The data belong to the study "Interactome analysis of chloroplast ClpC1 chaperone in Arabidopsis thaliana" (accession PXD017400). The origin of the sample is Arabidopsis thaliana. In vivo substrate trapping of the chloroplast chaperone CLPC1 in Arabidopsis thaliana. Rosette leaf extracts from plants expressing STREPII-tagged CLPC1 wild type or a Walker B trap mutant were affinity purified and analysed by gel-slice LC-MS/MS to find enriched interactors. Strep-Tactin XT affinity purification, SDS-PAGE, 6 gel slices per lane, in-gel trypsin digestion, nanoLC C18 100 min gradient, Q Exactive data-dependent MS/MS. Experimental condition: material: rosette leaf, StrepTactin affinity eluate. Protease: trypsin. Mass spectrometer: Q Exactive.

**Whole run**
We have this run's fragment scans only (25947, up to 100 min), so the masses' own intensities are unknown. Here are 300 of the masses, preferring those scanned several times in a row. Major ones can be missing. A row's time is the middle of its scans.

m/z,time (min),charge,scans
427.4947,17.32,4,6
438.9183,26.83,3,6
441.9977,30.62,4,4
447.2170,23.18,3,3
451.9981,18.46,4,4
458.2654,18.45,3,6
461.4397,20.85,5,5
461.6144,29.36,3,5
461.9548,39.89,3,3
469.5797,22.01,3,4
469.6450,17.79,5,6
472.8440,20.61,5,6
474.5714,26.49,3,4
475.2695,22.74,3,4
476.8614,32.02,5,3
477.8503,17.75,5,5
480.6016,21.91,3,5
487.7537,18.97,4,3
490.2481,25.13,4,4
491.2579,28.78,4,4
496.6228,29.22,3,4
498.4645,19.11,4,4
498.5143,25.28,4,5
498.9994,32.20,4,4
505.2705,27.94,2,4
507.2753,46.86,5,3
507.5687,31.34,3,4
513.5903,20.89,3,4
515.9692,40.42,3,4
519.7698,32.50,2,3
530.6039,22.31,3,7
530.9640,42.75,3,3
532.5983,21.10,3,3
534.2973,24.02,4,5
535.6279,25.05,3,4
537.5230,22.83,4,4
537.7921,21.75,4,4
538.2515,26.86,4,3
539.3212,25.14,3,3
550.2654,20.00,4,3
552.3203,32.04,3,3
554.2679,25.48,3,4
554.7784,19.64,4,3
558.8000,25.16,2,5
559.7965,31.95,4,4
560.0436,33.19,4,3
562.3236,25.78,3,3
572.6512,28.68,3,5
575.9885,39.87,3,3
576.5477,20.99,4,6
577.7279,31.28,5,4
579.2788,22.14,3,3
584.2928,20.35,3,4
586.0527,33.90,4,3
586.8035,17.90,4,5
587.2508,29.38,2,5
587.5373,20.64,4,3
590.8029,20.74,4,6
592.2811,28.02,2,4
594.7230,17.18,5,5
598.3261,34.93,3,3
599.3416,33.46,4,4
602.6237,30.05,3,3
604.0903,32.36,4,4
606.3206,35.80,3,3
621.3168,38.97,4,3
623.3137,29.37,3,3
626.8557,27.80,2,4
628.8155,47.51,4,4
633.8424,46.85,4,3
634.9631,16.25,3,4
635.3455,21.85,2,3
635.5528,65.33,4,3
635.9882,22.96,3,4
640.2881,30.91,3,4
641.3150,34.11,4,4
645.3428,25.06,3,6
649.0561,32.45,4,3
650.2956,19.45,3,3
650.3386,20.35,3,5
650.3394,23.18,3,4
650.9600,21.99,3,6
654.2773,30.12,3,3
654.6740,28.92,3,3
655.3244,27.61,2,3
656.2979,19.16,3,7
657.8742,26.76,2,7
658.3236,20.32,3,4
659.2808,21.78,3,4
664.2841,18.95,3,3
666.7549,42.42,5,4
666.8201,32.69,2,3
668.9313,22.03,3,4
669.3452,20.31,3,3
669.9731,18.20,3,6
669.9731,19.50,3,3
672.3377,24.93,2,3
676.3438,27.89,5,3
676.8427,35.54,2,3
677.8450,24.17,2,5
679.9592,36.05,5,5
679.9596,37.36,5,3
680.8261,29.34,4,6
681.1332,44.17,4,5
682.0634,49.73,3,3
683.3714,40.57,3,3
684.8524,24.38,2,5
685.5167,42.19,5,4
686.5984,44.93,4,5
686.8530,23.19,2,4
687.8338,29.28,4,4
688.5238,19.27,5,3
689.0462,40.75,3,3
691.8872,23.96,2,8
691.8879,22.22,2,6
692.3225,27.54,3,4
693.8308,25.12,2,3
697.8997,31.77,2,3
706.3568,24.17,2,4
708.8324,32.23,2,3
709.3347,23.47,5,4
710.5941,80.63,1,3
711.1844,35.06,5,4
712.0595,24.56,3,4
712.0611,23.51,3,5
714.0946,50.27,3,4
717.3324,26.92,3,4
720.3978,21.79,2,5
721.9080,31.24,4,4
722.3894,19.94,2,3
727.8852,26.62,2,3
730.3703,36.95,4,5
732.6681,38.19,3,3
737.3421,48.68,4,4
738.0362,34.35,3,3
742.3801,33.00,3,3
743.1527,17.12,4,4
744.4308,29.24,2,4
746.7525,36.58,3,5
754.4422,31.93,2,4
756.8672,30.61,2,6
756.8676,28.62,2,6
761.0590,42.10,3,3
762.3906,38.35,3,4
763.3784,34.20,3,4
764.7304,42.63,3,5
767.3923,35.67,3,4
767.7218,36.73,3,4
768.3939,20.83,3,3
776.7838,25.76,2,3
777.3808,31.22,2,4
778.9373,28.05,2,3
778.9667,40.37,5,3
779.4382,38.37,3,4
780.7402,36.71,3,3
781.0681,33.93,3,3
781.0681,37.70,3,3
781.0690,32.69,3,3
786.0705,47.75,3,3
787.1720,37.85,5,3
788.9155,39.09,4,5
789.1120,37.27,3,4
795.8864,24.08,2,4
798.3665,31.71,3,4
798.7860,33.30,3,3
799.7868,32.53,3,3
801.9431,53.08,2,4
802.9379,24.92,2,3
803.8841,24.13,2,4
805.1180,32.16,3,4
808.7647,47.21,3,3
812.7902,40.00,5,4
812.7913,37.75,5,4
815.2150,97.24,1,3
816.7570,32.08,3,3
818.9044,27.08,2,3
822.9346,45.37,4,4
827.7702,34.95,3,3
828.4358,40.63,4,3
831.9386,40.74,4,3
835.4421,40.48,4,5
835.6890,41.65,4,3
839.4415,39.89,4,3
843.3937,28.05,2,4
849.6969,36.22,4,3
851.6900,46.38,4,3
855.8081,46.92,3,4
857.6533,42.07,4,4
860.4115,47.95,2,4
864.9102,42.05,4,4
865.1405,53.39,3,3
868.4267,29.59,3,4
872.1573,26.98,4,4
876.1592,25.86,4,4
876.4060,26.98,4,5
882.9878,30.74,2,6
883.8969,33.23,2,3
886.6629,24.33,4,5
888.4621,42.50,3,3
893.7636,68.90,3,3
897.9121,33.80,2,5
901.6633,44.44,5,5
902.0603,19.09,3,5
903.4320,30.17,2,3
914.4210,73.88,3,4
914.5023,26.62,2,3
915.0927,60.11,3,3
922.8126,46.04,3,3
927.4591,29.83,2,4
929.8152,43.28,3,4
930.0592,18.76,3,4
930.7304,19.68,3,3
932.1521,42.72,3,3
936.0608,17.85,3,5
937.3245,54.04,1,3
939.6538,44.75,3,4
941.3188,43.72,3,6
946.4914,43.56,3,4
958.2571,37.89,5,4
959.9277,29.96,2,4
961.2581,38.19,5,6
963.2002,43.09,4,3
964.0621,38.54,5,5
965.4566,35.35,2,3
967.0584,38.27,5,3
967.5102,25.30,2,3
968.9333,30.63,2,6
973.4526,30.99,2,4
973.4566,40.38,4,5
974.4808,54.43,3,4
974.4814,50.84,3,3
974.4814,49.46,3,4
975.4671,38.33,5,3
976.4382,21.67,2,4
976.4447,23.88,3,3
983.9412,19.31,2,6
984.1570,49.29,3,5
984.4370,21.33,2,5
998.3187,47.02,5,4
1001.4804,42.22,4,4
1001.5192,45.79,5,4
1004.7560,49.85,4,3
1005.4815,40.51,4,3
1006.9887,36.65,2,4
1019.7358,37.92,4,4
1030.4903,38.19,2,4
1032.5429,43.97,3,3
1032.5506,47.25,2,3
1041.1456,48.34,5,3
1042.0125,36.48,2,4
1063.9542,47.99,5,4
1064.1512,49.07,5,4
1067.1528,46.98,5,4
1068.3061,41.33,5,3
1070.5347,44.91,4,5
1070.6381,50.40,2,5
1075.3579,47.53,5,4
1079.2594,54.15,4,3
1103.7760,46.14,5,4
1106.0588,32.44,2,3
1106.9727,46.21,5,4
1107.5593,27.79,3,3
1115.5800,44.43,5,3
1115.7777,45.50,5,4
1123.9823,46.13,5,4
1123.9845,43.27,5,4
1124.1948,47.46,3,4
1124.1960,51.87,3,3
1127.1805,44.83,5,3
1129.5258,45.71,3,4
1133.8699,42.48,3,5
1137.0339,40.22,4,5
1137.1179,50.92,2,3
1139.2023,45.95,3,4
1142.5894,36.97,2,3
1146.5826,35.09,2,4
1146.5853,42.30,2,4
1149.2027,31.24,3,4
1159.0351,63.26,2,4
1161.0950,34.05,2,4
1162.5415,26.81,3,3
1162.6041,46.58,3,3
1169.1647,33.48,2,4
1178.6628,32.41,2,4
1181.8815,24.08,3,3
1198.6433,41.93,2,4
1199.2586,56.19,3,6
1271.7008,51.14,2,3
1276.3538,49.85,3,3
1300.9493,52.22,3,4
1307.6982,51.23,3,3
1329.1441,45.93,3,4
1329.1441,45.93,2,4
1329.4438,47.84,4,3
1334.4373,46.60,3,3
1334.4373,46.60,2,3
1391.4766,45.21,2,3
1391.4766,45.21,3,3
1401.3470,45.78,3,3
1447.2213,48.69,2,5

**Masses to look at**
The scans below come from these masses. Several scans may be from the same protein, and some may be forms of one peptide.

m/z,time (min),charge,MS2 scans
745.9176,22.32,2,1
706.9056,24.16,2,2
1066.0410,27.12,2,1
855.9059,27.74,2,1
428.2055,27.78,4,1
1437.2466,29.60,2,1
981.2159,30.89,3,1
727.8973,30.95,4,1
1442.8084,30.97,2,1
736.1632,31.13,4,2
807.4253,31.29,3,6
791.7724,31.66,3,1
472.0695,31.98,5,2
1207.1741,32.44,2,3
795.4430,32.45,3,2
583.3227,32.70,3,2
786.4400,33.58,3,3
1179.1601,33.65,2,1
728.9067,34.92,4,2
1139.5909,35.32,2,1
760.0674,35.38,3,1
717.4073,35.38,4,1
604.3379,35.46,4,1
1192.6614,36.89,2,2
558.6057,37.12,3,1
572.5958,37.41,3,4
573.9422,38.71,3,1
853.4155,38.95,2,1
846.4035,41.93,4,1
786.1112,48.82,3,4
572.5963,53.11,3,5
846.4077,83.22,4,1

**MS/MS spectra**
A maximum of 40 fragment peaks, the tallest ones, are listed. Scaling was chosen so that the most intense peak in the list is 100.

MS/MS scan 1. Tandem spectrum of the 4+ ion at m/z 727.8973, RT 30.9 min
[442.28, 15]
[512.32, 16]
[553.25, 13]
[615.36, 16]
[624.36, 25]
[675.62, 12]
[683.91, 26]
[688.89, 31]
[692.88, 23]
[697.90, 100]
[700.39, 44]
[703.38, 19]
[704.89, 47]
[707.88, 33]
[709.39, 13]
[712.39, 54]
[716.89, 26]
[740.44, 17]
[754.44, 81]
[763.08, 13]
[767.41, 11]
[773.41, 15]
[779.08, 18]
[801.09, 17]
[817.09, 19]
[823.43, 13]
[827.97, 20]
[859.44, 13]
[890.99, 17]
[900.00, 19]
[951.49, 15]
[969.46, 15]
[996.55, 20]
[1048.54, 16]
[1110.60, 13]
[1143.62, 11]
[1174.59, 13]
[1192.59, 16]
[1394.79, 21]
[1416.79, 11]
Peak labels:
- b5, 512.32
- b12++, 624.36
- b13, 1394.79
- b13++, 697.90
- b14++, 754.44
- b15++, 827.97
- b17++, 900.00
- y5-H2O, 553.25
- b12-H2O++, 615.36
- b13-H2O++, 688.89
- b17-H2O++, 890.99
Peptide call: VGLKNPNRPIASFIFSGPTGVGKSELAK with an aluminium ion in place of three protons (+23.958 Da) (unlocalised) (uncertain)
Protein: Chaperone protein ClpC1, chloroplastic (CLPC1, Q9FI56) (or a close relative), if the peptide is right

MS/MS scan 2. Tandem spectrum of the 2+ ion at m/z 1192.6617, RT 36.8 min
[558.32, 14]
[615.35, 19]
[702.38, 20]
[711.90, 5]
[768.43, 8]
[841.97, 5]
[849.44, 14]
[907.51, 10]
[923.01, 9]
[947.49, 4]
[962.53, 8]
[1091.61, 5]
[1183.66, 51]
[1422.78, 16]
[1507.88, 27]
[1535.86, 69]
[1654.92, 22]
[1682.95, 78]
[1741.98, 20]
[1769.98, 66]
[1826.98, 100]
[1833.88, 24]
Peak labels:
- y6, 558.32
- y7, 615.35
- y8, 702.38
- y9, 849.44
- y10, 962.53
- y18++, 923.01
- b8, 907.51
- b13, 1422.78
- b13++, 711.90
- b14, 1535.86
- b14++, 768.43
- b15, 1682.95
- b15++, 841.97
- b16, 1769.98
- b17, 1826.98
- y11-H2O, 1091.61
- a14, 1507.88
- a16, 1741.98
- p-H2O++, 1183.66
Peptide call: [+27.9949]-VGLKNPNRPIASFIFSGPTGVGK (outside chance)
Protein: Chaperone protein ClpC1, chloroplastic (CLPC1, Q9FI56) (or a close relative), if the peptide is right

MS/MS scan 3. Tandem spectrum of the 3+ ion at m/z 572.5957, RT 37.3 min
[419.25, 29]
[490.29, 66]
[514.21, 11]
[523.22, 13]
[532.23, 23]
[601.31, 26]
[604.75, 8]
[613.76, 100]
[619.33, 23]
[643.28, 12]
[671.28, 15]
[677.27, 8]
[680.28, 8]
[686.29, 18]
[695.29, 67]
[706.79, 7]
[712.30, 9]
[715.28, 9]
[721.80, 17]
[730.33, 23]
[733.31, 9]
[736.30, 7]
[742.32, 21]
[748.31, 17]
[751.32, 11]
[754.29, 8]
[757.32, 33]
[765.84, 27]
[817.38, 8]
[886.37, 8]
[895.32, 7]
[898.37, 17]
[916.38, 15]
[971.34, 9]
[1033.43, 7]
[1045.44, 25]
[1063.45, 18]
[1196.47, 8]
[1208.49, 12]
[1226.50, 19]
Peak labels:
- y3, 419.25
- y4, 490.29
- y5, 619.33
- y8, 916.38
- y9, 1063.45
- y9++, 532.23
- y10++, 613.76
- y11++, 695.29
- b11, 1226.50
- y5-H2O, 601.31
- y8-H2O, 898.37
- y9-H2O, 1045.44
- y9-H2O++, 523.22
- y10-H2O++, 604.75
- y11-H2O++, 686.29
- y12-H2O++, 721.80
- y13-H2O++, 757.32
- b11-H2O, 1208.49
Peptide call: ALAAYYFGSEEAMIR with an aluminium ion in place of three protons (+23.958 Da) (unlocalised) (probable)
Protein: Chaperone protein ClpC1, chloroplastic (CLPC1, Q9FI56) (or a close relative)

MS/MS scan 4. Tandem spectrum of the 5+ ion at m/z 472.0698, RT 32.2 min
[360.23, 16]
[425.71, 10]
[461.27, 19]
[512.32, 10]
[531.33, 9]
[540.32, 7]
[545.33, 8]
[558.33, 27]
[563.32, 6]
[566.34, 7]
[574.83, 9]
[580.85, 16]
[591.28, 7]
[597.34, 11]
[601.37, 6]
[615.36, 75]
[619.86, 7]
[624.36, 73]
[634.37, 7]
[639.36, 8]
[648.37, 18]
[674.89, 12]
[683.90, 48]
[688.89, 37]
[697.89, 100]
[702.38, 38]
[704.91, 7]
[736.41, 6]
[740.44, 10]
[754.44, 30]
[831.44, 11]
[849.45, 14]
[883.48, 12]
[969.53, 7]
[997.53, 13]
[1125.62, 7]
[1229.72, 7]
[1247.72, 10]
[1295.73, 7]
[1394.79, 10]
Peak labels:
- y4, 360.23
- y5, 461.27
- y6, 558.33
- y7, 615.36
- y8, 702.38
- y9, 849.45
- b5, 512.32
- b10++, 545.33
- b11++, 580.85
- b12, 1247.72
- b12++, 624.36
- b13, 1394.79
- b13++, 697.89
- b14++, 754.44
- y6-H2O, 540.32
- y7-H2O, 597.34
- y9-H2O, 831.44
- b12-H2O, 1229.72
- b13-H2O++, 688.89
Peptide call: VGLKNPNRPIASFIFSGPTGVGK (secure)
Protein: Chaperone protein ClpC1, chloroplastic (CLPC1, Q9FI56) (or a close relative)

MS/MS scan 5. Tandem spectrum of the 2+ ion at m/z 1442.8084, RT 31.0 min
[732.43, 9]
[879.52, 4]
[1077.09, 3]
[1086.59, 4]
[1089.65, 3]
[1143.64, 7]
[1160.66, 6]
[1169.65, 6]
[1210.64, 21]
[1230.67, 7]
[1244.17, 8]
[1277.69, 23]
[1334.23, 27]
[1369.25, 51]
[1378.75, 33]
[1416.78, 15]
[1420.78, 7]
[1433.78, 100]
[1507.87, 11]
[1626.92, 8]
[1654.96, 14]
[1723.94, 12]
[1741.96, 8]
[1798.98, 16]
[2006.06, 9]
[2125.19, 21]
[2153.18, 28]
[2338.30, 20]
Peak labels:
- y7, 732.43
- y12, 1143.64
- y13, 1230.67
- y20, 2006.06
- y24++, 1244.17
- b8, 879.52
- b10, 1089.65
- b14, 1507.87
- b15, 1654.96
- b16, 1741.96
- b17, 1798.98
- b21, 2153.18
- b21++, 1077.09
- b23, 2338.30
- b23++, 1169.65
- b25++, 1277.69
- b26++, 1334.23
- b16-H2O, 1723.94
- b23-H2O++, 1160.66
- a21, 2125.19
- p-H2O++, 1433.78
Peptide call: VGLKNPNRPIASFIFSGPTGVGKSELAK (probable)
Protein: Chaperone protein ClpC1, chloroplastic (CLPC1, Q9FI56) (or a close relative)

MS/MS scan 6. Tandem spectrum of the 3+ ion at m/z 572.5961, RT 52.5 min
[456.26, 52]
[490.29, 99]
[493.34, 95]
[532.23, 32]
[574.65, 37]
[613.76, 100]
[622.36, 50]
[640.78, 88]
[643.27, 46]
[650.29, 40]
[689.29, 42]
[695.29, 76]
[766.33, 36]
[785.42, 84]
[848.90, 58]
Peak labels:
- y4, 490.29
- y9++, 532.23
- y10++, 613.76
- y11++, 695.29
- y13++, 766.33
Peptide call: ALAAYYFGSEEAMIR, carrying an aluminium ion in place of three protons (+23.958 Da) at an undetermined site (uncertain)
Protein: Chaperone protein ClpC1, chloroplastic (CLPC1, Q9FI56) (or a close relative), if the peptide is right

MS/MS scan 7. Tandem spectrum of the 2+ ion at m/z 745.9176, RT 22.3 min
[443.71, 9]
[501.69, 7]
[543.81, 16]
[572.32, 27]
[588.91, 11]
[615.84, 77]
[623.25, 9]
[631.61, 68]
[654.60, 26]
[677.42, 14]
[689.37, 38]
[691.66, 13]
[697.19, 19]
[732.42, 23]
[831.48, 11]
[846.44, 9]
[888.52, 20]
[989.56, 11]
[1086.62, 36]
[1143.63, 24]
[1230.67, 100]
Relative to scan 5, this peptide measures about 1393.78 Da lighter. Recurring here: scan 5's y7, y12 and y13.
Peak labels:
- y7, 732.42
- y8, 831.48
- y9, 888.52
- y10, 989.56
- y11, 1086.62
- y11++, 543.81
- y12, 1143.63
- y12++, 572.32
- y13, 1230.67
- y13++, 615.84
- y14++, 689.37
Peptide call: IFSGPTGVGKSELAK (secure)
Protein: Chaperone protein ClpC1, chloroplastic (CLPC1, Q9FI56) (or a close relative)

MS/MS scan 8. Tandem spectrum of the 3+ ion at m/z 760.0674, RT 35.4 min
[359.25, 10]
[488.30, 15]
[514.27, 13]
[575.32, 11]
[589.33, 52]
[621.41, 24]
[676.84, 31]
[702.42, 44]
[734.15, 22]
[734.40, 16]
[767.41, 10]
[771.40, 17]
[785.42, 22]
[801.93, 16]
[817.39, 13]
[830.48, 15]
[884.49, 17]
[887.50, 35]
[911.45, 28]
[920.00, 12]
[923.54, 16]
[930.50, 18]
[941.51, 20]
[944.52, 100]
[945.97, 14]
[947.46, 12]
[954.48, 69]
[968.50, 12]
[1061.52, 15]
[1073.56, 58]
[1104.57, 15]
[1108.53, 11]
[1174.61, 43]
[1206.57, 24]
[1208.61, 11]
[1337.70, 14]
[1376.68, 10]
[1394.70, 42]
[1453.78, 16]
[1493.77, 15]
Peak labels:
- y5, 589.33
- y6, 702.42
- y7, 830.48
- y8, 887.50
- y9, 944.52
- y10, 1073.56
- y11, 1174.61
- y13, 1394.70
- y14, 1493.77
- y18++, 954.48
- b8, 785.42
- b9, 884.49
- b10, 941.51
- b11, 1104.57
- y13-H2O, 1376.68
- y18-NH3++, 945.97
- b8-H2O, 767.41
Peptide call: LIGSPPGYVGYTEGGQLTEAVR[+14.0157] (uncertain); else LIGSPPGYVGYTEGGQLTE[+14.0157]AVR (uncertain)
Protein: Chaperone protein ClpC1, chloroplastic (CLPC1, Q9FI56) (or a close relative)

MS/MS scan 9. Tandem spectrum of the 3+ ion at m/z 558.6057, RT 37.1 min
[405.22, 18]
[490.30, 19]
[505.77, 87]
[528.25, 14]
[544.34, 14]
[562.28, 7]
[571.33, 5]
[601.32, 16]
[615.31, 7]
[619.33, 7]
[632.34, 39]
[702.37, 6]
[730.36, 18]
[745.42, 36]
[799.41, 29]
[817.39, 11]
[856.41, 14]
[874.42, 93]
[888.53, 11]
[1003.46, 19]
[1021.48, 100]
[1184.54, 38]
Peak labels:
- y5, 619.33
- y6, 730.36
- y7, 817.39
- y8, 874.42
- y9, 1021.48
- b11, 1184.54
- y5-H2O, 601.32
- y8-H2O, 856.41
- y9-H2O, 1003.46
Peptide call: ALAAYYFGSE[-18.0106]EAMIR (outside chance); else ALAAYYFGSEE[-18.0106]AMIR (outside chance)
Protein: Chaperone protein ClpC1, chloroplastic (CLPC1, Q9FI56) (or a close relative), if the peptide is right

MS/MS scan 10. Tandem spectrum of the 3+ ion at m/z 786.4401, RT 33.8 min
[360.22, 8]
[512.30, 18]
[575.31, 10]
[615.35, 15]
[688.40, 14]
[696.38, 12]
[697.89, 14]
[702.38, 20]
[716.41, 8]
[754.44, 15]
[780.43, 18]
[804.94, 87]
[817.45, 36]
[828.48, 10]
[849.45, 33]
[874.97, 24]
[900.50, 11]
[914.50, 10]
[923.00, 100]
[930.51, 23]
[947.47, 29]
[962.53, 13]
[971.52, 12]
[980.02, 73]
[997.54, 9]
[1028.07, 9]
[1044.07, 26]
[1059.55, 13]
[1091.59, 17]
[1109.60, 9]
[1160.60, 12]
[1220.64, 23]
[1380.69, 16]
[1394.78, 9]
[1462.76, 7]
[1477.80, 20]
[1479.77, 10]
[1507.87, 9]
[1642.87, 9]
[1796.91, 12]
Peak labels:
- y4, 360.22
- y7, 615.35
- y8, 702.38
- y9, 849.45
- y10, 962.53
- y11, 1109.60
- y15, 1477.80
- y16++, 817.45
- y18++, 923.00
- y19++, 980.02
- y20++, 1044.07
- y20+++, 696.38
- b13, 1394.78
- b13++, 697.89
- b14, 1507.87
- b14++, 754.44
- y11-H2O, 1091.59
- y18-NH3++, 914.50
- y19-NH3++, 971.52
- p-NH3+++, 780.43
Peptide call: VGLKNPNRPIASFIFSGPTGVGK picked at isotope +1 (probable)
Protein: Chaperone protein ClpC1, chloroplastic (CLPC1, Q9FI56) (or a close relative)

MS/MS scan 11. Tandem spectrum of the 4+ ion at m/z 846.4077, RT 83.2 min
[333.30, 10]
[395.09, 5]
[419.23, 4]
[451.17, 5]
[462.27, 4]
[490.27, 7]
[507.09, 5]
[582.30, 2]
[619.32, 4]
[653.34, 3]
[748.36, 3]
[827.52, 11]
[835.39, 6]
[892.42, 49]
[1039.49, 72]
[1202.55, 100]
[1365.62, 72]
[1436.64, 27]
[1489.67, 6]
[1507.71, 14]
Peak labels:
- y23++, 1365.62
- b5, 490.27
- b6, 653.34
- b11, 1202.55
- a5, 462.27
Peptide call: ALAAYYFGSEEAMIRLDMSEFMERHTVSK (uncertain)
Protein: Chaperone protein ClpC1, chloroplastic (CLPC1, Q9FI56) (or a close relative), if the peptide is right

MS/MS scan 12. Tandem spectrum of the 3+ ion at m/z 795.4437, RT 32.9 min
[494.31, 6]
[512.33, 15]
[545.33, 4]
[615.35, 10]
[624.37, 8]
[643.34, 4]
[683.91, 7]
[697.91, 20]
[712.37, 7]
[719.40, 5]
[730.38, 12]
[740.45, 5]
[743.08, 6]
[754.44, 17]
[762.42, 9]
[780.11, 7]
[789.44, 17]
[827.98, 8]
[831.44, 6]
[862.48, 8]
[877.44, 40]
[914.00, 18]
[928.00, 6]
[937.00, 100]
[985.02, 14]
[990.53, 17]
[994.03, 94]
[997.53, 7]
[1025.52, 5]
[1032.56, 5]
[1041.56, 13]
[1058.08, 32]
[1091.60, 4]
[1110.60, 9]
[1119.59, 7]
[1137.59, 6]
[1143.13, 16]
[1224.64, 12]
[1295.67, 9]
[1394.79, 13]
Against scan 4, this peptide measures about 28.00 Da heavier. The peaks in common include that scan's b5, b10++, b12++, b13, b13++, b14++ and y7. Shifted by that mass: that scan's y8 to 730.38, y9 to 877.44.
Peak labels:
- y7, 615.35
- y8, 730.38
- y9, 877.44
- y10, 990.53
- y11, 1137.59
- y12, 1224.64
- y13, 1295.67
- y18++, 937.00
- y19++, 994.03
- y20++, 1058.08
- y22++, 1143.13
- y22+++, 762.42
- b5, 512.33
- b10++, 545.33
- b12++, 624.37
- b13, 1394.79
- b13++, 697.91
- b14++, 754.44
- b15++, 827.98
- b17++, 914.00
- b20++, 1041.56
- y8-H2O, 712.37
- y18-H2O++, 928.00
- y19-H2O++, 985.02
- b5-H2O, 494.31
- b8-NH3, 862.48
- b20-H2O++, 1032.56
- b22-H2O++, 1110.60
- p-H2O+++, 789.44
Peptide call: VGLKNPNRPIASFIFS[+27.9949]GPTGVGK (probable)
Protein: Chaperone protein ClpC1, chloroplastic (CLPC1, Q9FI56) (or a close relative)

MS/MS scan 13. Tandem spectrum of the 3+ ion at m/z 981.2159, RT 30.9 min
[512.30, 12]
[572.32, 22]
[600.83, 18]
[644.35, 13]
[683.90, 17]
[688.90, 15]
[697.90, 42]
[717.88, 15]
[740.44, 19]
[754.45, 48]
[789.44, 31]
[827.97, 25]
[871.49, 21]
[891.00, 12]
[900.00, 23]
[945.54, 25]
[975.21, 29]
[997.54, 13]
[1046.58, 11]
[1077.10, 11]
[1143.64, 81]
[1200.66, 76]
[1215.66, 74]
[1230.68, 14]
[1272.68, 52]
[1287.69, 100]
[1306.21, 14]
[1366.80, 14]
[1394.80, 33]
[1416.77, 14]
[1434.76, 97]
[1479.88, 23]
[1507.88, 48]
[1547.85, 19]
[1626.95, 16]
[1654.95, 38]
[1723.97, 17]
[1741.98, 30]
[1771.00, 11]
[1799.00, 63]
Peak labels:
- y7, 789.44
- y9, 945.54
- y10, 1046.58
- y11, 1143.64
- y11++, 572.32
- y12, 1200.66
- y12++, 600.83
- y13, 1287.69
- y13++, 644.35
- y14, 1434.76
- y14++, 717.88
- y15, 1547.85
- y23++, 1215.66
- y24++, 1272.68
- b13, 1394.80
- b13++, 697.90
- b14, 1507.88
- b14++, 754.45
- b15, 1654.95
- b15++, 827.97
- b16, 1741.98
- b16++, 871.49
- b17, 1799.00
- b17++, 900.00
- b21++, 1077.10
- b25++, 1306.21
- b13-H2O++, 688.90
- b16-H2O, 1723.97
- b17-H2O++, 891.00
- a13, 1366.80
- a14, 1479.88
- a15, 1626.95
- a17, 1771.00
- p-H2O+++, 975.21
Peptide call: VGLKNPNRPIASFIFSGPTGVGK[+57.0215]SELAK (outside chance); else VGLKNPNRPIASFIFSGPTGVGKSE[+57.0215]LAK (outside chance)
Protein: Chaperone protein ClpC1, chloroplastic (CLPC1, Q9FI56) (or a close relative), if the peptide is right

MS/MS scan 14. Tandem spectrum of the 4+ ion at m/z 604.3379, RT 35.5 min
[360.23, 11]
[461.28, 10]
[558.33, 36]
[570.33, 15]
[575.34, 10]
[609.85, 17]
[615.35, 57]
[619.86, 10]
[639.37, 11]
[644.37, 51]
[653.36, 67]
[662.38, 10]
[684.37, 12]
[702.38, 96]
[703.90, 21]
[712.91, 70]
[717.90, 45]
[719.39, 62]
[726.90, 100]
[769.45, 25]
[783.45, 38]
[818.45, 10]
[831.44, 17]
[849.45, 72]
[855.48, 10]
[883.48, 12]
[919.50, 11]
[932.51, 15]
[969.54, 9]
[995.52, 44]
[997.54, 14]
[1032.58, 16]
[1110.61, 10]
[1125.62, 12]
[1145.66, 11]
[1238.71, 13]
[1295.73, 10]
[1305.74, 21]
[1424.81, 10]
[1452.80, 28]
Peak labels:
- y4, 360.23
- y6, 558.33
- y7, 615.35
- y8, 702.38
- y9, 849.45
- b5, 570.33
- b11++, 609.85
- b12, 1305.74
- b12++, 653.36
- b13, 1452.80
- b13++, 726.90
- b14++, 783.45
- y8-H2O, 684.37
- y9-H2O, 831.44
- b12-H2O++, 644.37
- b13-H2O++, 717.90
- b22-H2O++, 1125.62
- a13, 1424.81
Peptide call: VGLK[+58.0055]NPNRPIASFIFSGPTGVGK (outside chance)
Protein: Chaperone protein ClpC1, chloroplastic (CLPC1, Q9FI56) (or a close relative), if the peptide is right

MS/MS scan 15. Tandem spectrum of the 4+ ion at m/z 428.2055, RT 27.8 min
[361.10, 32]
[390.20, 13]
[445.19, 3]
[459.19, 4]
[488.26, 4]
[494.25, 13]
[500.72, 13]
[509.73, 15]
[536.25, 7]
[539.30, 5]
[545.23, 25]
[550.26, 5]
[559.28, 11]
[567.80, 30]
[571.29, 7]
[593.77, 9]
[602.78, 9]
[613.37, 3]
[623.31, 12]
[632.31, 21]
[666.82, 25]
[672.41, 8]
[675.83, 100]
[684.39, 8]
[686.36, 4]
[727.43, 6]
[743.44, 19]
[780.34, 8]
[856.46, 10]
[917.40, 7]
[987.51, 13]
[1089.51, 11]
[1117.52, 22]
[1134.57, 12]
Peak labels:
- y6, 727.43
- y7, 856.46
- y8, 987.51
- y8++, 494.25
- y9, 1134.57
- y9++, 567.80
- y10++, 632.31
- y11++, 675.83
- y9-NH3++, 559.28
- y10-H2O++, 623.31
- y11-H2O++, 666.82
Peptide call: LDMSEFMERHTVSK (probable)
Protein: Chaperone protein ClpC1, chloroplastic (CLPC1, Q9FI56) (or a close relative)

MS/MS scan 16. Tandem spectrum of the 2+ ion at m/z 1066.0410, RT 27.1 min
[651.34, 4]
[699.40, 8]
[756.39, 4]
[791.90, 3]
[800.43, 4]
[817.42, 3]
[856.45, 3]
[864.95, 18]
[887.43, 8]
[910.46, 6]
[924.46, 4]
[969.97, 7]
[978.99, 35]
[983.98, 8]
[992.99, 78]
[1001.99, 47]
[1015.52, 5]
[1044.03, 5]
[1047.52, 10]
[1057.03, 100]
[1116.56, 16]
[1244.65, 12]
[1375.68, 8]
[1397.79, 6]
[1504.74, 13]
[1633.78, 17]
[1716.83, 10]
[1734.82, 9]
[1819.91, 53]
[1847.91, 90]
Peak labels:
- y6, 756.39
- y7, 887.43
- y8, 1015.52
- y11, 1397.79
- y11++, 699.40
- y13++, 800.43
- y14++, 864.95
- b10, 1116.56
- b11, 1244.65
- b12, 1375.68
- b13, 1504.74
- b14, 1633.78
- b15, 1734.82
- b16, 1847.91
- b16++, 924.46
- b17++, 992.99
- b15-H2O, 1716.83
- b17-H2O++, 983.98
- a16, 1819.91
- p-H2O++, 1057.03
Peptide call: VSTDESDRLLKMEETLHK (secure)
Protein: Chaperone protein ClpC1, chloroplastic (CLPC1, Q9FI56)

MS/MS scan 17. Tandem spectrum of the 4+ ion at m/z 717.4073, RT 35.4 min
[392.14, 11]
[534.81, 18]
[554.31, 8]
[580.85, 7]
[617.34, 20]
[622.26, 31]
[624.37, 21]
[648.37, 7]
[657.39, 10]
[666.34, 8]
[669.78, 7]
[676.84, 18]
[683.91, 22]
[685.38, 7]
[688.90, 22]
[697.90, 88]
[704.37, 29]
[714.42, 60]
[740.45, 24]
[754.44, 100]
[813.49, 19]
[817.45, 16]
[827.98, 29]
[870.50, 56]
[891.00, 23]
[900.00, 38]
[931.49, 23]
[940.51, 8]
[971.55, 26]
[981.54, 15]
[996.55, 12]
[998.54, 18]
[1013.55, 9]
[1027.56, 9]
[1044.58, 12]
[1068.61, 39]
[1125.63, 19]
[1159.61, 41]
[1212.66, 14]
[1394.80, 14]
Peak labels:
- y6, 657.39
- y7, 714.42
- y8, 813.49
- y9, 870.50
- y10, 971.55
- y11, 1068.61
- y11++, 534.81
- y12, 1125.63
- y13, 1212.66
- b11++, 580.85
- b12++, 624.37
- b13, 1394.80
- b13++, 697.90
- b14++, 754.44
- b15++, 827.98
- b17++, 900.00
- b20++, 1027.56
- b20+++, 685.38
- y12-H2O++, 554.31
- b13-H2O++, 688.90
- b17-H2O++, 891.00
Peptide call: VGLKNPNRPIASFIFSGPTGVGKSE[-18.0106]LAK (outside chance); else VGLKNPNRPIASFIFSGPTGVGKS[-18.0106]ELAK (outside chance)
Protein: Chaperone protein ClpC1, chloroplastic (CLPC1, Q9FI56) (or a close relative), if the peptide is right

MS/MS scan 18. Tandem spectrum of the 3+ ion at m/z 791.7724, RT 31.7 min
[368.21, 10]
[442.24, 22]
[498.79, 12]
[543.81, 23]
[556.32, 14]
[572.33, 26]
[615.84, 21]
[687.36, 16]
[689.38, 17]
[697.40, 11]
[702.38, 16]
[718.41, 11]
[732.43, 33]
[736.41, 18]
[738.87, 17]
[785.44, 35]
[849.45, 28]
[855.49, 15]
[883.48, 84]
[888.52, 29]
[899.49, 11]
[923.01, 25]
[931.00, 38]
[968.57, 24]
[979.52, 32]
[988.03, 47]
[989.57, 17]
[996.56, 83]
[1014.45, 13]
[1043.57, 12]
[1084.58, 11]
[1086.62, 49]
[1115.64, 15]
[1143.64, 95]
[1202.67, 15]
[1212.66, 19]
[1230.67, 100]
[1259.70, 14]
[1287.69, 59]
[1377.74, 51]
Relative to scan 5, the neutral mass is about 511.31 Da lighter. Recurring here: scan 5's y7. Shifted by that mass: scan 5's b8 to 368.21 (b3 here), b14 to 996.56 (b9 here), b15 to 1143.64 (b10 here), b16 to 1230.67 (b11 here), b17 to 1287.69 (b12 here).
Peak labels:
- y7, 732.43
- y9, 888.52
- y10, 989.57
- y11, 1086.62
- y11++, 543.81
- y14, 1377.74
- y14++, 689.38
- b3, 368.21
- b7, 736.41
- b8, 883.48
- b8++, 442.24
- b9, 996.56
- b9++, 498.79
- b10, 1143.64
- b10++, 572.33
- b11, 1230.67
- b11++, 615.84
- b12, 1287.69
- b7-H2O, 718.41
- b11-H2O, 1212.66
- a8, 855.49
- a9, 968.57
- a10, 1115.64
- a11, 1202.67
- a12, 1259.70
Peptide call: PNRPIASFIFSGPTGVGKSELAK (probable)
Protein: Chaperone protein ClpC1, chloroplastic (CLPC1, Q9FI56) (or a close relative)

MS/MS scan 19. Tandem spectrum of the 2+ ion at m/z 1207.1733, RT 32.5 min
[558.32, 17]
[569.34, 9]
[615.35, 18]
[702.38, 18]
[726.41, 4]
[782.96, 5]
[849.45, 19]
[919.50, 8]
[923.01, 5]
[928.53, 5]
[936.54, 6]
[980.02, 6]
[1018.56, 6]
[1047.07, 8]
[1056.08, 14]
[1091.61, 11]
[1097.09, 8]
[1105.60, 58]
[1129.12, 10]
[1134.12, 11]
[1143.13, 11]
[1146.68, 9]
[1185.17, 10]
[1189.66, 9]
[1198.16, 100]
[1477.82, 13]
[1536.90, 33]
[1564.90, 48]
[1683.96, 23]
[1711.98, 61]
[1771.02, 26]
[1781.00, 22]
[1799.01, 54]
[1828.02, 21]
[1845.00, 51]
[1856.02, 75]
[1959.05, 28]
Compared with scan 4, the neutral mass is about 57.02 Da heavier. Shared peaks include that scan's y6, y7, y8 and y9. Shifted by that mass, divided by the ion's charge: that scan's b5 to 569.34, b13++ to 726.41, b14++ to 782.96.
Peak labels:
- y6, 558.32
- y7, 615.35
- y8, 702.38
- y9, 849.45
- y15, 1477.82
- y18, 1845.00
- y18++, 923.01
- y19, 1959.05
- y19++, 980.02
- y22++, 1129.12
- b5, 569.34
- b8, 936.54
- b10, 1146.68
- b13++, 726.41
- b14, 1564.90
- b14++, 782.96
- b15, 1711.98
- b16, 1799.01
- b17, 1856.02
- b17++, 928.53
- b20++, 1056.08
- b21++, 1105.60
- b22++, 1134.12
- y21-H2O++, 1091.61
- b8-NH3, 919.50
- b16-H2O, 1781.00
- b19-H2O++, 1018.56
- b20-H2O++, 1047.07
- b21-NH3++, 1097.09
- a14, 1536.90
- a15, 1683.96
- a17, 1828.02
- p-H2O++, 1198.16
Peptide call: [+57.0215]-VGLKNPNRPIASFIFSGPTGVGK (uncertain); else VGLK[+57.0215]NPNRPIASFIFSGPTGVGK (outside chance)
Protein: Chaperone protein ClpC1, chloroplastic (CLPC1, Q9FI56) (or a close relative), if the peptide is right

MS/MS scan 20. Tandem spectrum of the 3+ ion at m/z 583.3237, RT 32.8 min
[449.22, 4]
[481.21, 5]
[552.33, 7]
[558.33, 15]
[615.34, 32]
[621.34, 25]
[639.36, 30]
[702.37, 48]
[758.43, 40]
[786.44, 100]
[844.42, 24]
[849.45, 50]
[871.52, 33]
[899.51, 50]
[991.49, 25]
Compared with scan 4, the neutral mass is about 608.36 Da lighter. Recurring here: scan 4's y6, y7, y8 and y9. Moved by the same mass: scan 4's b12 to 639.36 (b6 here), b13 to 786.44 (b7 here).
Peak labels:
- y6, 558.33
- y7, 615.34
- y8, 702.37
- y9, 849.45
- b5, 552.33
- b6, 639.36
- b7, 786.44
- b8, 899.51
- b6-H2O, 621.34
- a7, 758.43
- a8, 871.52
Peptide call: NRPIASFIFSGPTGVGK (probable)
Protein: Chaperone protein ClpC1, chloroplastic (CLPC1, Q9FI56) (or a close relative)

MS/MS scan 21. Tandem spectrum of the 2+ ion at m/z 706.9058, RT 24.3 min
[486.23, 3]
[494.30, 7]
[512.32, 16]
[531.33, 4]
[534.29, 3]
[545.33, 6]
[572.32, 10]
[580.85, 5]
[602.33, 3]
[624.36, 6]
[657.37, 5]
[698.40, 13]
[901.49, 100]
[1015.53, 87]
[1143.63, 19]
Relative to scan 4, the neutral mass is about 943.52 Da lighter. Shared peaks include that scan's b5, b10++, b11++ and b12++.
Peak labels:
- y5, 534.29
- y8, 901.49
- y9, 1015.53
- y10, 1143.63
- y10++, 572.32
- y12++, 657.37
- b5, 512.32
- b10++, 545.33
- b11++, 580.85
- b12++, 624.36
- b5-H2O, 494.30
- p-NH3++, 698.40
Peptide call: VGLKNPNRPIASF (secure)
Protein: Chaperone protein ClpC1, chloroplastic (CLPC1, Q9FI56) (or a close relative)

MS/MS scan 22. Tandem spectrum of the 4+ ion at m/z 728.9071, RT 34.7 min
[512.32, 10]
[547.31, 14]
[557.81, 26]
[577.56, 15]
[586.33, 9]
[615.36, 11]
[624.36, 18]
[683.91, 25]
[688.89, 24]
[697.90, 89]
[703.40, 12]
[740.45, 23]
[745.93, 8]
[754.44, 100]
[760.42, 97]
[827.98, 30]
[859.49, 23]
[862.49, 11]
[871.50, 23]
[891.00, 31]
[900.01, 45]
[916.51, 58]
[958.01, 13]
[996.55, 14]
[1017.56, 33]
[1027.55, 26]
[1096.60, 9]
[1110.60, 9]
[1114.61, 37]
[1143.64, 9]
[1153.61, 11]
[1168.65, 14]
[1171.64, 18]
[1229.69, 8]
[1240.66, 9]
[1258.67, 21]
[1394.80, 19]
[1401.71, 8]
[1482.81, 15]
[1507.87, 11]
Peak labels:
- y5, 547.31
- y6, 703.40
- y7, 760.42
- y8, 859.49
- y9, 916.51
- y10, 1017.56
- y11, 1114.61
- y11++, 557.81
- y12, 1171.64
- y12++, 586.33
- y13, 1258.67
- b5, 512.32
- b12++, 624.36
- b13, 1394.80
- b13++, 697.90
- b14, 1507.87
- b14++, 754.44
- b15++, 827.98
- b16++, 871.50
- b17++, 900.01
- b20++, 1027.55
- y11-H2O, 1096.60
- y12-H2O, 1153.61
- y13-H2O, 1240.66
- b8-NH3, 862.49
- b12-H2O, 1229.69
- b12-H2O++, 615.36
- b13-H2O++, 688.89
- b14-NH3++, 745.93
- b17-H2O++, 891.00
Peptide call: VGLKNPNRPIASFIFSGPTGVGK[+27.9949]SELAK (uncertain)
Protein: Chaperone protein ClpC1, chloroplastic (CLPC1, Q9FI56) (or a close relative), if the peptide is right

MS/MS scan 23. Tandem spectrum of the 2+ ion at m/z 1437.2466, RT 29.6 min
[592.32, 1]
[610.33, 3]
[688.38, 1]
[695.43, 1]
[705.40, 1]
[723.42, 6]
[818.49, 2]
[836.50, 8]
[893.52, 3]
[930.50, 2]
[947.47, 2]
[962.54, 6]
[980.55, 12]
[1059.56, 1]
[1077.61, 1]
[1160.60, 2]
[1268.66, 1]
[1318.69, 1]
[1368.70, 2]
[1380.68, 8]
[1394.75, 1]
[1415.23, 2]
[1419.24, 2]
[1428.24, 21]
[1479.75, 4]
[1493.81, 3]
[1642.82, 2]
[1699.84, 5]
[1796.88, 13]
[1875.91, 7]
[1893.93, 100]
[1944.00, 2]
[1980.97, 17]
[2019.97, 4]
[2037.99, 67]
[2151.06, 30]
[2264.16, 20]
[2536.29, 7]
Peak labels:
- y9, 930.50
- y11, 1160.60
- y13, 1380.68
- y14, 1479.75
- y15, 1642.82
- y16, 1699.84
- y17, 1796.88
- y18, 1893.93
- y18++, 947.47
- y19, 1980.97
- y20, 2037.99
- y21, 2151.06
- y22, 2264.16
- y24, 2536.29
- y24++, 1268.66
- y26++, 1368.70
- b5, 610.33
- b6, 723.42
- b7, 836.50
- b8, 893.52
- b9, 980.55
- b10, 1077.61
- b13, 1394.75
- b14, 1493.81
- b18, 1944.00
- y18-H2O, 1875.91
- y20-H2O, 2019.97
- b5-H2O, 592.32
- b6-H2O, 705.40
- b7-H2O, 818.49
- b9-H2O, 962.54
- a6, 695.43
- p-H2O++, 1428.24
Peptide call: HTVSK[+57.0215]LIGSPPGYVGYTEGGQLTEAVR (favoured); else [+57.0215]-HTVSKLIGSPPGYVGYTEGGQLTEAVR (outside chance)
Protein: Chaperone protein ClpC1, chloroplastic (CLPC1, Q9FI56) (or a close relative), if the peptide is right

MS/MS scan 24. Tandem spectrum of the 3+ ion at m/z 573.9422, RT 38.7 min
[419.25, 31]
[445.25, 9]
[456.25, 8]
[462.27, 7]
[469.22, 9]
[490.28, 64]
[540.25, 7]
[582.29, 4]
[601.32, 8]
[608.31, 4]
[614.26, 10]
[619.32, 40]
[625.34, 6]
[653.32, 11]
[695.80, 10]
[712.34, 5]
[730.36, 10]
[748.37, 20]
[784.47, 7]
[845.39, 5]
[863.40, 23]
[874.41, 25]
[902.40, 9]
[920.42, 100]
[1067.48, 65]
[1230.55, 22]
Peak labels:
- y4, 490.28
- y5, 619.32
- y6, 748.37
- y7, 863.40
- y8, 920.42
- y9, 1067.48
- y5-H2O, 601.32
- y6-H2O, 730.36
- y7-H2O, 845.39
- y8-H2O, 902.40
Peptide call: ALAAYYFGS[+27.9949]EEAMIR (uncertain)
Protein: Chaperone protein ClpC1, chloroplastic (CLPC1, Q9FI56) (or a close relative), if the peptide is right

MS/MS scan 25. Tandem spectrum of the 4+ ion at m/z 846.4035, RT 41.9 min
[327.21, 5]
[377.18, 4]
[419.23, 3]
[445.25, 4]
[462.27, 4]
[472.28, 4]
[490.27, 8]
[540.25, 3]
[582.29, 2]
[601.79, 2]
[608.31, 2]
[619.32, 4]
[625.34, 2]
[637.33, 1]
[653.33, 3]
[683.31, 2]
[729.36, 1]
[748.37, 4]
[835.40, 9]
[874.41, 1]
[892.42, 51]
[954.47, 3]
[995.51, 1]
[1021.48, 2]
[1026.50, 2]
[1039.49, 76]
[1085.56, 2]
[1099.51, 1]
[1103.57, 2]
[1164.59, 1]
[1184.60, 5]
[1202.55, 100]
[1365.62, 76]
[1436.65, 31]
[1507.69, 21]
Peak labels:
- b4, 327.21
- b5, 490.27
- b6, 653.33
- b11, 1202.55
- a6, 625.34
- int. LAAY, 419.23
- int. AMIR, 472.28
Peptide call: ALAAYYFGSEEAMIRLDMSEFMERHTVSK (uncertain)
Protein: Chaperone protein ClpC1, chloroplastic (CLPC1, Q9FI56) (or a close relative), if the peptide is right

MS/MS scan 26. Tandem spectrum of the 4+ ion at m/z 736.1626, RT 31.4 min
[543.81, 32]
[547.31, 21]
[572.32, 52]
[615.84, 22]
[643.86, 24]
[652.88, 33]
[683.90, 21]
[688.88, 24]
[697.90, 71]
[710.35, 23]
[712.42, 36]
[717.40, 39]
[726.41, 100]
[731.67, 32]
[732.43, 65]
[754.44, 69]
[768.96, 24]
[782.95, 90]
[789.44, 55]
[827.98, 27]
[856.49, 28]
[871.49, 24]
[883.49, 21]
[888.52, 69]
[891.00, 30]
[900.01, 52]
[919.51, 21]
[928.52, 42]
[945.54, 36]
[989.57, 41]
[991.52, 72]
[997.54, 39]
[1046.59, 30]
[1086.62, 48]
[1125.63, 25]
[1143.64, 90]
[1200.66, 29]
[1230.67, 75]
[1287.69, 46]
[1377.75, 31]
Peak labels:
- y5, 547.31
- y7, 732.43
- y9, 888.52
- y10, 989.57
- y11, 1086.62
- y11++, 543.81
- y12, 1143.64
- y12++, 572.32
- y13, 1230.67
- y13++, 615.84
- y14, 1377.75
- b12++, 652.88
- b13++, 726.41
- b14++, 782.95
- b15++, 856.49
- b16++, 900.01
- b17++, 928.52
- y9-NH3, 871.49
- y12-H2O, 1125.63
- b8-NH3, 919.51
- b13-H2O++, 717.40
- b16-H2O++, 891.00
- p-H2O++++, 731.67
Peptide call: VGLK[+57.0215]NPNRPIASFIFSGPTGVGKSELAK (outside chance); else [+57.0215]-VGLKNPNRPIASFIFSGPTGVGKSELAK (outside chance)
Protein: Chaperone protein ClpC1, chloroplastic (CLPC1, Q9FI56) (or a close relative), if the peptide is right

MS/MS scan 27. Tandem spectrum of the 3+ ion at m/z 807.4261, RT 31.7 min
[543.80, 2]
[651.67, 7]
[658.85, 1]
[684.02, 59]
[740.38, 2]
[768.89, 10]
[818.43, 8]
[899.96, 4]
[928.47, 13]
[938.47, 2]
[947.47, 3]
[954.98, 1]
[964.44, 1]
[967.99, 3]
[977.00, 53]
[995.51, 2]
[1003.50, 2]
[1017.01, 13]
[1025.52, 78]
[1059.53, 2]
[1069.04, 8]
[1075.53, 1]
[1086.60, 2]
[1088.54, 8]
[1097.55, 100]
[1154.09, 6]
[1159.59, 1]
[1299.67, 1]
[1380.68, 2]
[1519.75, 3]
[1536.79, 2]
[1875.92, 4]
Peak labels:
- y10, 1086.60
- y10++, 543.80
- y12++, 658.85
- y13++, 740.38
- y14, 1536.79
- y14++, 768.89
- y15++, 818.43
- y16++, 899.96
- y17++, 928.47
- y18++, 977.00
- y19++, 1025.52
- y20++, 1069.04
- y21++, 1097.55
- y22++, 1154.09
- y12-NH3, 1299.67
- y14-NH3, 1519.75
- y18-H2O++, 967.99
- y19-NH3++, 1017.01
- y21-H2O++, 1088.54
Peptide call: LIGSPPGYVGYTEGGQLTEAVRR (secure)
Protein: Chaperone protein ClpC1, chloroplastic (CLPC1, Q9FI56) (or a close relative)

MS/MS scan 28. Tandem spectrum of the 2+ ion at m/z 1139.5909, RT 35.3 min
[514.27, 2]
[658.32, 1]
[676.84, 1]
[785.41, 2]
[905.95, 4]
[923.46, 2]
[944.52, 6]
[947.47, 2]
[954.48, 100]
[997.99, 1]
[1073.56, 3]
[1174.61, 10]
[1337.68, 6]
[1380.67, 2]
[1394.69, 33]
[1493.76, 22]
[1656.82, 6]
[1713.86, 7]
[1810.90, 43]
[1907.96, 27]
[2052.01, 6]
Against scan 27, this peptide measures about 142.09 Da lighter. Moved by the same mass, divided by the ion's charge: scan 27's y10 to 944.52 (y9 here), y14 to 1394.69 (y13 here), y18++ to 905.95 (y17++ here), y19++ to 954.48 (y18++ here), y20++ to 997.99 (y19++ here).
Peak labels:
- y9, 944.52
- y10, 1073.56
- y11, 1174.61
- y12, 1337.68
- y13, 1394.69
- y14, 1493.76
- y15, 1656.82
- y16, 1713.86
- y17, 1810.90
- y17++, 905.95
- y18, 1907.96
- y18++, 954.48
- y19++, 997.99
- y20, 2052.01
- int. PPGYV, 514.27
Peptide call: LIGSPPGYVGYTEGGQLTE[+14.0157]AVR (favoured); else LIGSPPGYVGYTEGGQLTEAVR[+14.0157] (outside chance)
Protein: Chaperone protein ClpC1, chloroplastic (CLPC1, Q9FI56) (or a close relative), if the peptide is right

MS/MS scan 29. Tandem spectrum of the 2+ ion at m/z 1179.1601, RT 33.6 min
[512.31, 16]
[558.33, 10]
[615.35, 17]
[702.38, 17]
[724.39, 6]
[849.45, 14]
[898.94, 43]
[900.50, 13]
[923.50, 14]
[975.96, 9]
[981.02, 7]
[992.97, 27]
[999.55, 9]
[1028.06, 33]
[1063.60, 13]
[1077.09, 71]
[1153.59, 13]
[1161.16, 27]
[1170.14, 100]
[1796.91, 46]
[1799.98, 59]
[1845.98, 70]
Relative to scan 4, this peptide measures about 0.99 Da heavier. The peaks in common include that scan's b5, y6, y7, y8 and y9.
Peak labels:
- y6, 558.33
- y7, 615.35
- y8, 702.38
- y9, 849.45
- y18, 1845.98
- y18++, 923.50
- b5, 512.31
- b7, 724.39
- b17, 1799.98
- b17++, 900.50
- b19++, 999.55
- b20++, 1028.06
- p-H2O++, 1170.14
Peptide call: VGLKNPN[+0.9840]RPIASFIFSGPTGVGK (probable)
Protein: Chaperone protein ClpC1, chloroplastic (CLPC1, Q9FI56) (or a close relative)

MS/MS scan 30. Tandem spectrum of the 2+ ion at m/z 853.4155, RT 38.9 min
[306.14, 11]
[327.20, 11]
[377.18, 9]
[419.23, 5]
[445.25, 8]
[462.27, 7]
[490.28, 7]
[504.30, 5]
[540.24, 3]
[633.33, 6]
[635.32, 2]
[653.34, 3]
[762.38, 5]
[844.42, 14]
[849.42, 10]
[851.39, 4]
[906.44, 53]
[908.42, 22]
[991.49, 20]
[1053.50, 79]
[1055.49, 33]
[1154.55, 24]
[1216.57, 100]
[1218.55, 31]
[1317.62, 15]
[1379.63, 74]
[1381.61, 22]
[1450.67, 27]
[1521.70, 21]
Relative to scan 3, the neutral mass is about 9.95 Da lighter. The peaks in common include that scan's y4. Moved by the same mass: that scan's b11 to 1216.57, y8 to 906.44, y9 to 1053.50.
Peak labels:
- y4, 490.28
- y5, 633.33
- y6, 762.38
- y7, 849.42
- y8, 906.44
- y9, 1053.50
- y11, 1379.63
- y12, 1450.67
- y13, 1521.70
- b4, 327.20
- b6, 653.34
- b11, 1216.57
- b6-H2O, 635.32
- b10-H2O, 1055.49
- p-H2O++, 844.42
- int. AAY, 306.14
- int. LAAY, 419.23
Peptide call: ALAAYYFGSEE[+14.0157]AMIR (uncertain); else ALAAYYFGSEEAMIR[+14.0157] (outside chance)
Protein: Chaperone protein ClpC1, chloroplastic (CLPC1, Q9FI56) (or a close relative), if the peptide is right

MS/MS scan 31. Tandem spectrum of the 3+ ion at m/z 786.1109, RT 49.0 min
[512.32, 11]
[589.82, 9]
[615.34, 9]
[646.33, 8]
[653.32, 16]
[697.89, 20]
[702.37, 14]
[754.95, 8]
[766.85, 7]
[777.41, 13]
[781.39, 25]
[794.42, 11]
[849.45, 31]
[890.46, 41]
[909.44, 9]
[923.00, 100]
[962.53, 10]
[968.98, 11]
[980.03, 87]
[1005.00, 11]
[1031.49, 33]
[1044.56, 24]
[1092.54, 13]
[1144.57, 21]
The same neutral mass as scan 4, in a different charge state, but 17 min later. Shared peaks include that scan's b5, b13++, y7, y8 and y9.
Peak labels:
- y7, 615.34
- y8, 702.37
- y9, 849.45
- y10, 962.53
- y18++, 923.00
- y19++, 980.03
- b5, 512.32
- b13++, 697.89
- y12-H2O++, 589.82
Peptide call: VGLKNPNRPIASFIFSGPTGVGK (probable)
Protein: Chaperone protein ClpC1, chloroplastic (CLPC1, Q9FI56) (or a close relative)

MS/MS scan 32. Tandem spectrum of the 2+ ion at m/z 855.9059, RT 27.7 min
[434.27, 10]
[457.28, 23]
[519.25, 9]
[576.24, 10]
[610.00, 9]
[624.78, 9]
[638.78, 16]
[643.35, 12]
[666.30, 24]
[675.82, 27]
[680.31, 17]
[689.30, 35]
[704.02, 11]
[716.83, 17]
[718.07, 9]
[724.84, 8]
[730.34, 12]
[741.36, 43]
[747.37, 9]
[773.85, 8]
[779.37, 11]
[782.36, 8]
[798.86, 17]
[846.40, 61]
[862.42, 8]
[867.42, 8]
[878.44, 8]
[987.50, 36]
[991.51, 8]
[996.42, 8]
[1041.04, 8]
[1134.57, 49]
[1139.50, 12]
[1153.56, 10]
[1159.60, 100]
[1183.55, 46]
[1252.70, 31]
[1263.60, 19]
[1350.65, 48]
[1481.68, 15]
Peak labels:
- y8, 987.50
- y9, 1134.57
- y10, 1263.60
- y11, 1350.65
- y11++, 675.82
- y12, 1481.68
- y12++, 741.36
- y13++, 798.86
- b5, 576.24
- b9, 1139.50
- b10++, 638.78
- b11++, 689.30
- b13++, 782.36
- b11-H2O++, 680.31
- b13-NH3++, 773.85
- p-H2O++, 846.40
Peptide call: LDMSEFMERHTVSK picked at isotope +1 (secure)
Protein: Chaperone protein ClpC1, chloroplastic (CLPC1, Q9FI56) (or a close relative)

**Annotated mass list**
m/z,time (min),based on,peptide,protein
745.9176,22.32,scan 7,IFSGPTGVGKSELAK,CLPC1 (or a close relative)
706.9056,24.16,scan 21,VGLKNPNRPIASF,CLPC1 (or a close relative)
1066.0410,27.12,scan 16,VSTDESDRLLKMEETLHK,CLPC1
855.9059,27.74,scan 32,LDMSEFMERHTVSK picked at isotope +1,CLPC1 (or a close relative)
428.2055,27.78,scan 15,LDMSEFMERHTVSK,CLPC1 (or a close relative)
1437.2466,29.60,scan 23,HTVSK[+57.0215]LIGSPPGYVGYTEGGQLTEAVR (uncertain),"CLPC1 (or a close relative), if the peptide is right"
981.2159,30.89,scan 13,VGLKNPNRPIASFIFSGPTGVGK[+57.0215]SELAK (only a guess),"CLPC1 (or a close relative), if the peptide is right"
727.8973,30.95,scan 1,VGLKNPNRPIASFIFSGPTGVGKSELAK + an aluminium ion in place of three protons (+23.958 Da) (site open) (only a guess),"CLPC1 (or a close relative), if the peptide is right"
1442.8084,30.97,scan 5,VGLKNPNRPIASFIFSGPTGVGKSELAK,CLPC1 (or a close relative)
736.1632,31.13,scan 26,VGLK[+57.0215]NPNRPIASFIFSGPTGVGKSELAK (only a guess),"CLPC1 (or a close relative), if the peptide is right"
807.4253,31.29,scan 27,LIGSPPGYVGYTEGGQLTEAVRR,CLPC1 (or a close relative)
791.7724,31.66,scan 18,PNRPIASFIFSGPTGVGKSELAK,CLPC1 (or a close relative)
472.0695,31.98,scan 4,VGLKNPNRPIASFIFSGPTGVGK,CLPC1 (or a close relative)
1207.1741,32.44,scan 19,[+57.0215]-VGLKNPNRPIASFIFSGPTGVGK (uncertain),"CLPC1 (or a close relative), if the peptide is right"
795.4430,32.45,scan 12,VGLKNPNRPIASFIFS[+27.9949]GPTGVGK,CLPC1 (or a close relative)
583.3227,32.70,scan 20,NRPIASFIFSGPTGVGK,CLPC1 (or a close relative)
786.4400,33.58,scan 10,VGLKNPNRPIASFIFSGPTGVGK picked at isotope +1,CLPC1 (or a close relative)
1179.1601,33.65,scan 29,VGLKNPN[+0.9840]RPIASFIFSGPTGVGK,CLPC1 (or a close relative)
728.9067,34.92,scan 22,VGLKNPNRPIASFIFSGPTGVGK[+27.9949]SELAK (only a guess),"CLPC1 (or a close relative), if the peptide is right"
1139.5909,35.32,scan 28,LIGSPPGYVGYTEGGQLTE[+14.0157]AVR (uncertain),"CLPC1 (or a close relative), if the peptide is right"
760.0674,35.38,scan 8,LIGSPPGYVGYTEGGQLTEAVR[+14.0157] (site uncertain),CLPC1 (or a close relative)
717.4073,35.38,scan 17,VGLKNPNRPIASFIFSGPTGVGKSE[-18.0106]LAK (only a guess),"CLPC1 (or a close relative), if the peptide is right"
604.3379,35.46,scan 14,VGLK[+58.0055]NPNRPIASFIFSGPTGVGK (only a guess),"CLPC1 (or a close relative), if the peptide is right"
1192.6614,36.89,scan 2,[+27.9949]-VGLKNPNRPIASFIFSGPTGVGK (only a guess),"CLPC1 (or a close relative), if the peptide is right"
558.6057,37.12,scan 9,ALAAYYFGSE[-18.0106]EAMIR (only a guess),"CLPC1 (or a close relative), if the peptide is right"
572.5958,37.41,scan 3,"ALAAYYFGSEEAMIR and an aluminium ion in place of three protons (+23.958 Da), position not fixed by the fragments",CLPC1 (or a close relative)
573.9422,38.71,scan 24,ALAAYYFGS[+27.9949]EEAMIR (only a guess),"CLPC1 (or a close relative), if the peptide is right"
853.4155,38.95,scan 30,ALAAYYFGSEE[+14.0157]AMIR (uncertain),"CLPC1 (or a close relative), if the peptide is right"
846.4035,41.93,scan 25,ALAAYYFGSEEAMIRLDMSEFMERHTVSK (uncertain),"CLPC1 (or a close relative), if the peptide is right"
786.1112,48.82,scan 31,VGLKNPNRPIASFIFSGPTGVGK,CLPC1 (or a close relative)
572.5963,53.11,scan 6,"ALAAYYFGSEEAMIR, carrying an aluminium ion in place of three protons (+23.958 Da) at an undetermined site (only a guess)","CLPC1 (or a close relative), if the peptide is right"
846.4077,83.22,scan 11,ALAAYYFGSEEAMIRLDMSEFMERHTVSK (uncertain),"CLPC1 (or a close relative), if the peptide is right"

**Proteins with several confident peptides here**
- Scans 3, 4, 5, 7, 8, 10, 12, 15, 16, 18, 20, 21, 27, 29, 31 and 32: 11 peptides of Chaperone protein ClpC1, chloroplastic (CLPC1, Q9FI56). These scans cover residues 591-608 and 629-708 of its 929 residues. 10 of the peptides could also come from a close relative. Scans 1, 2, 6, 9, 11, 13, 14, 17, 19, 22, 23, 24, 25, 26, 28 and 30 may belong here too.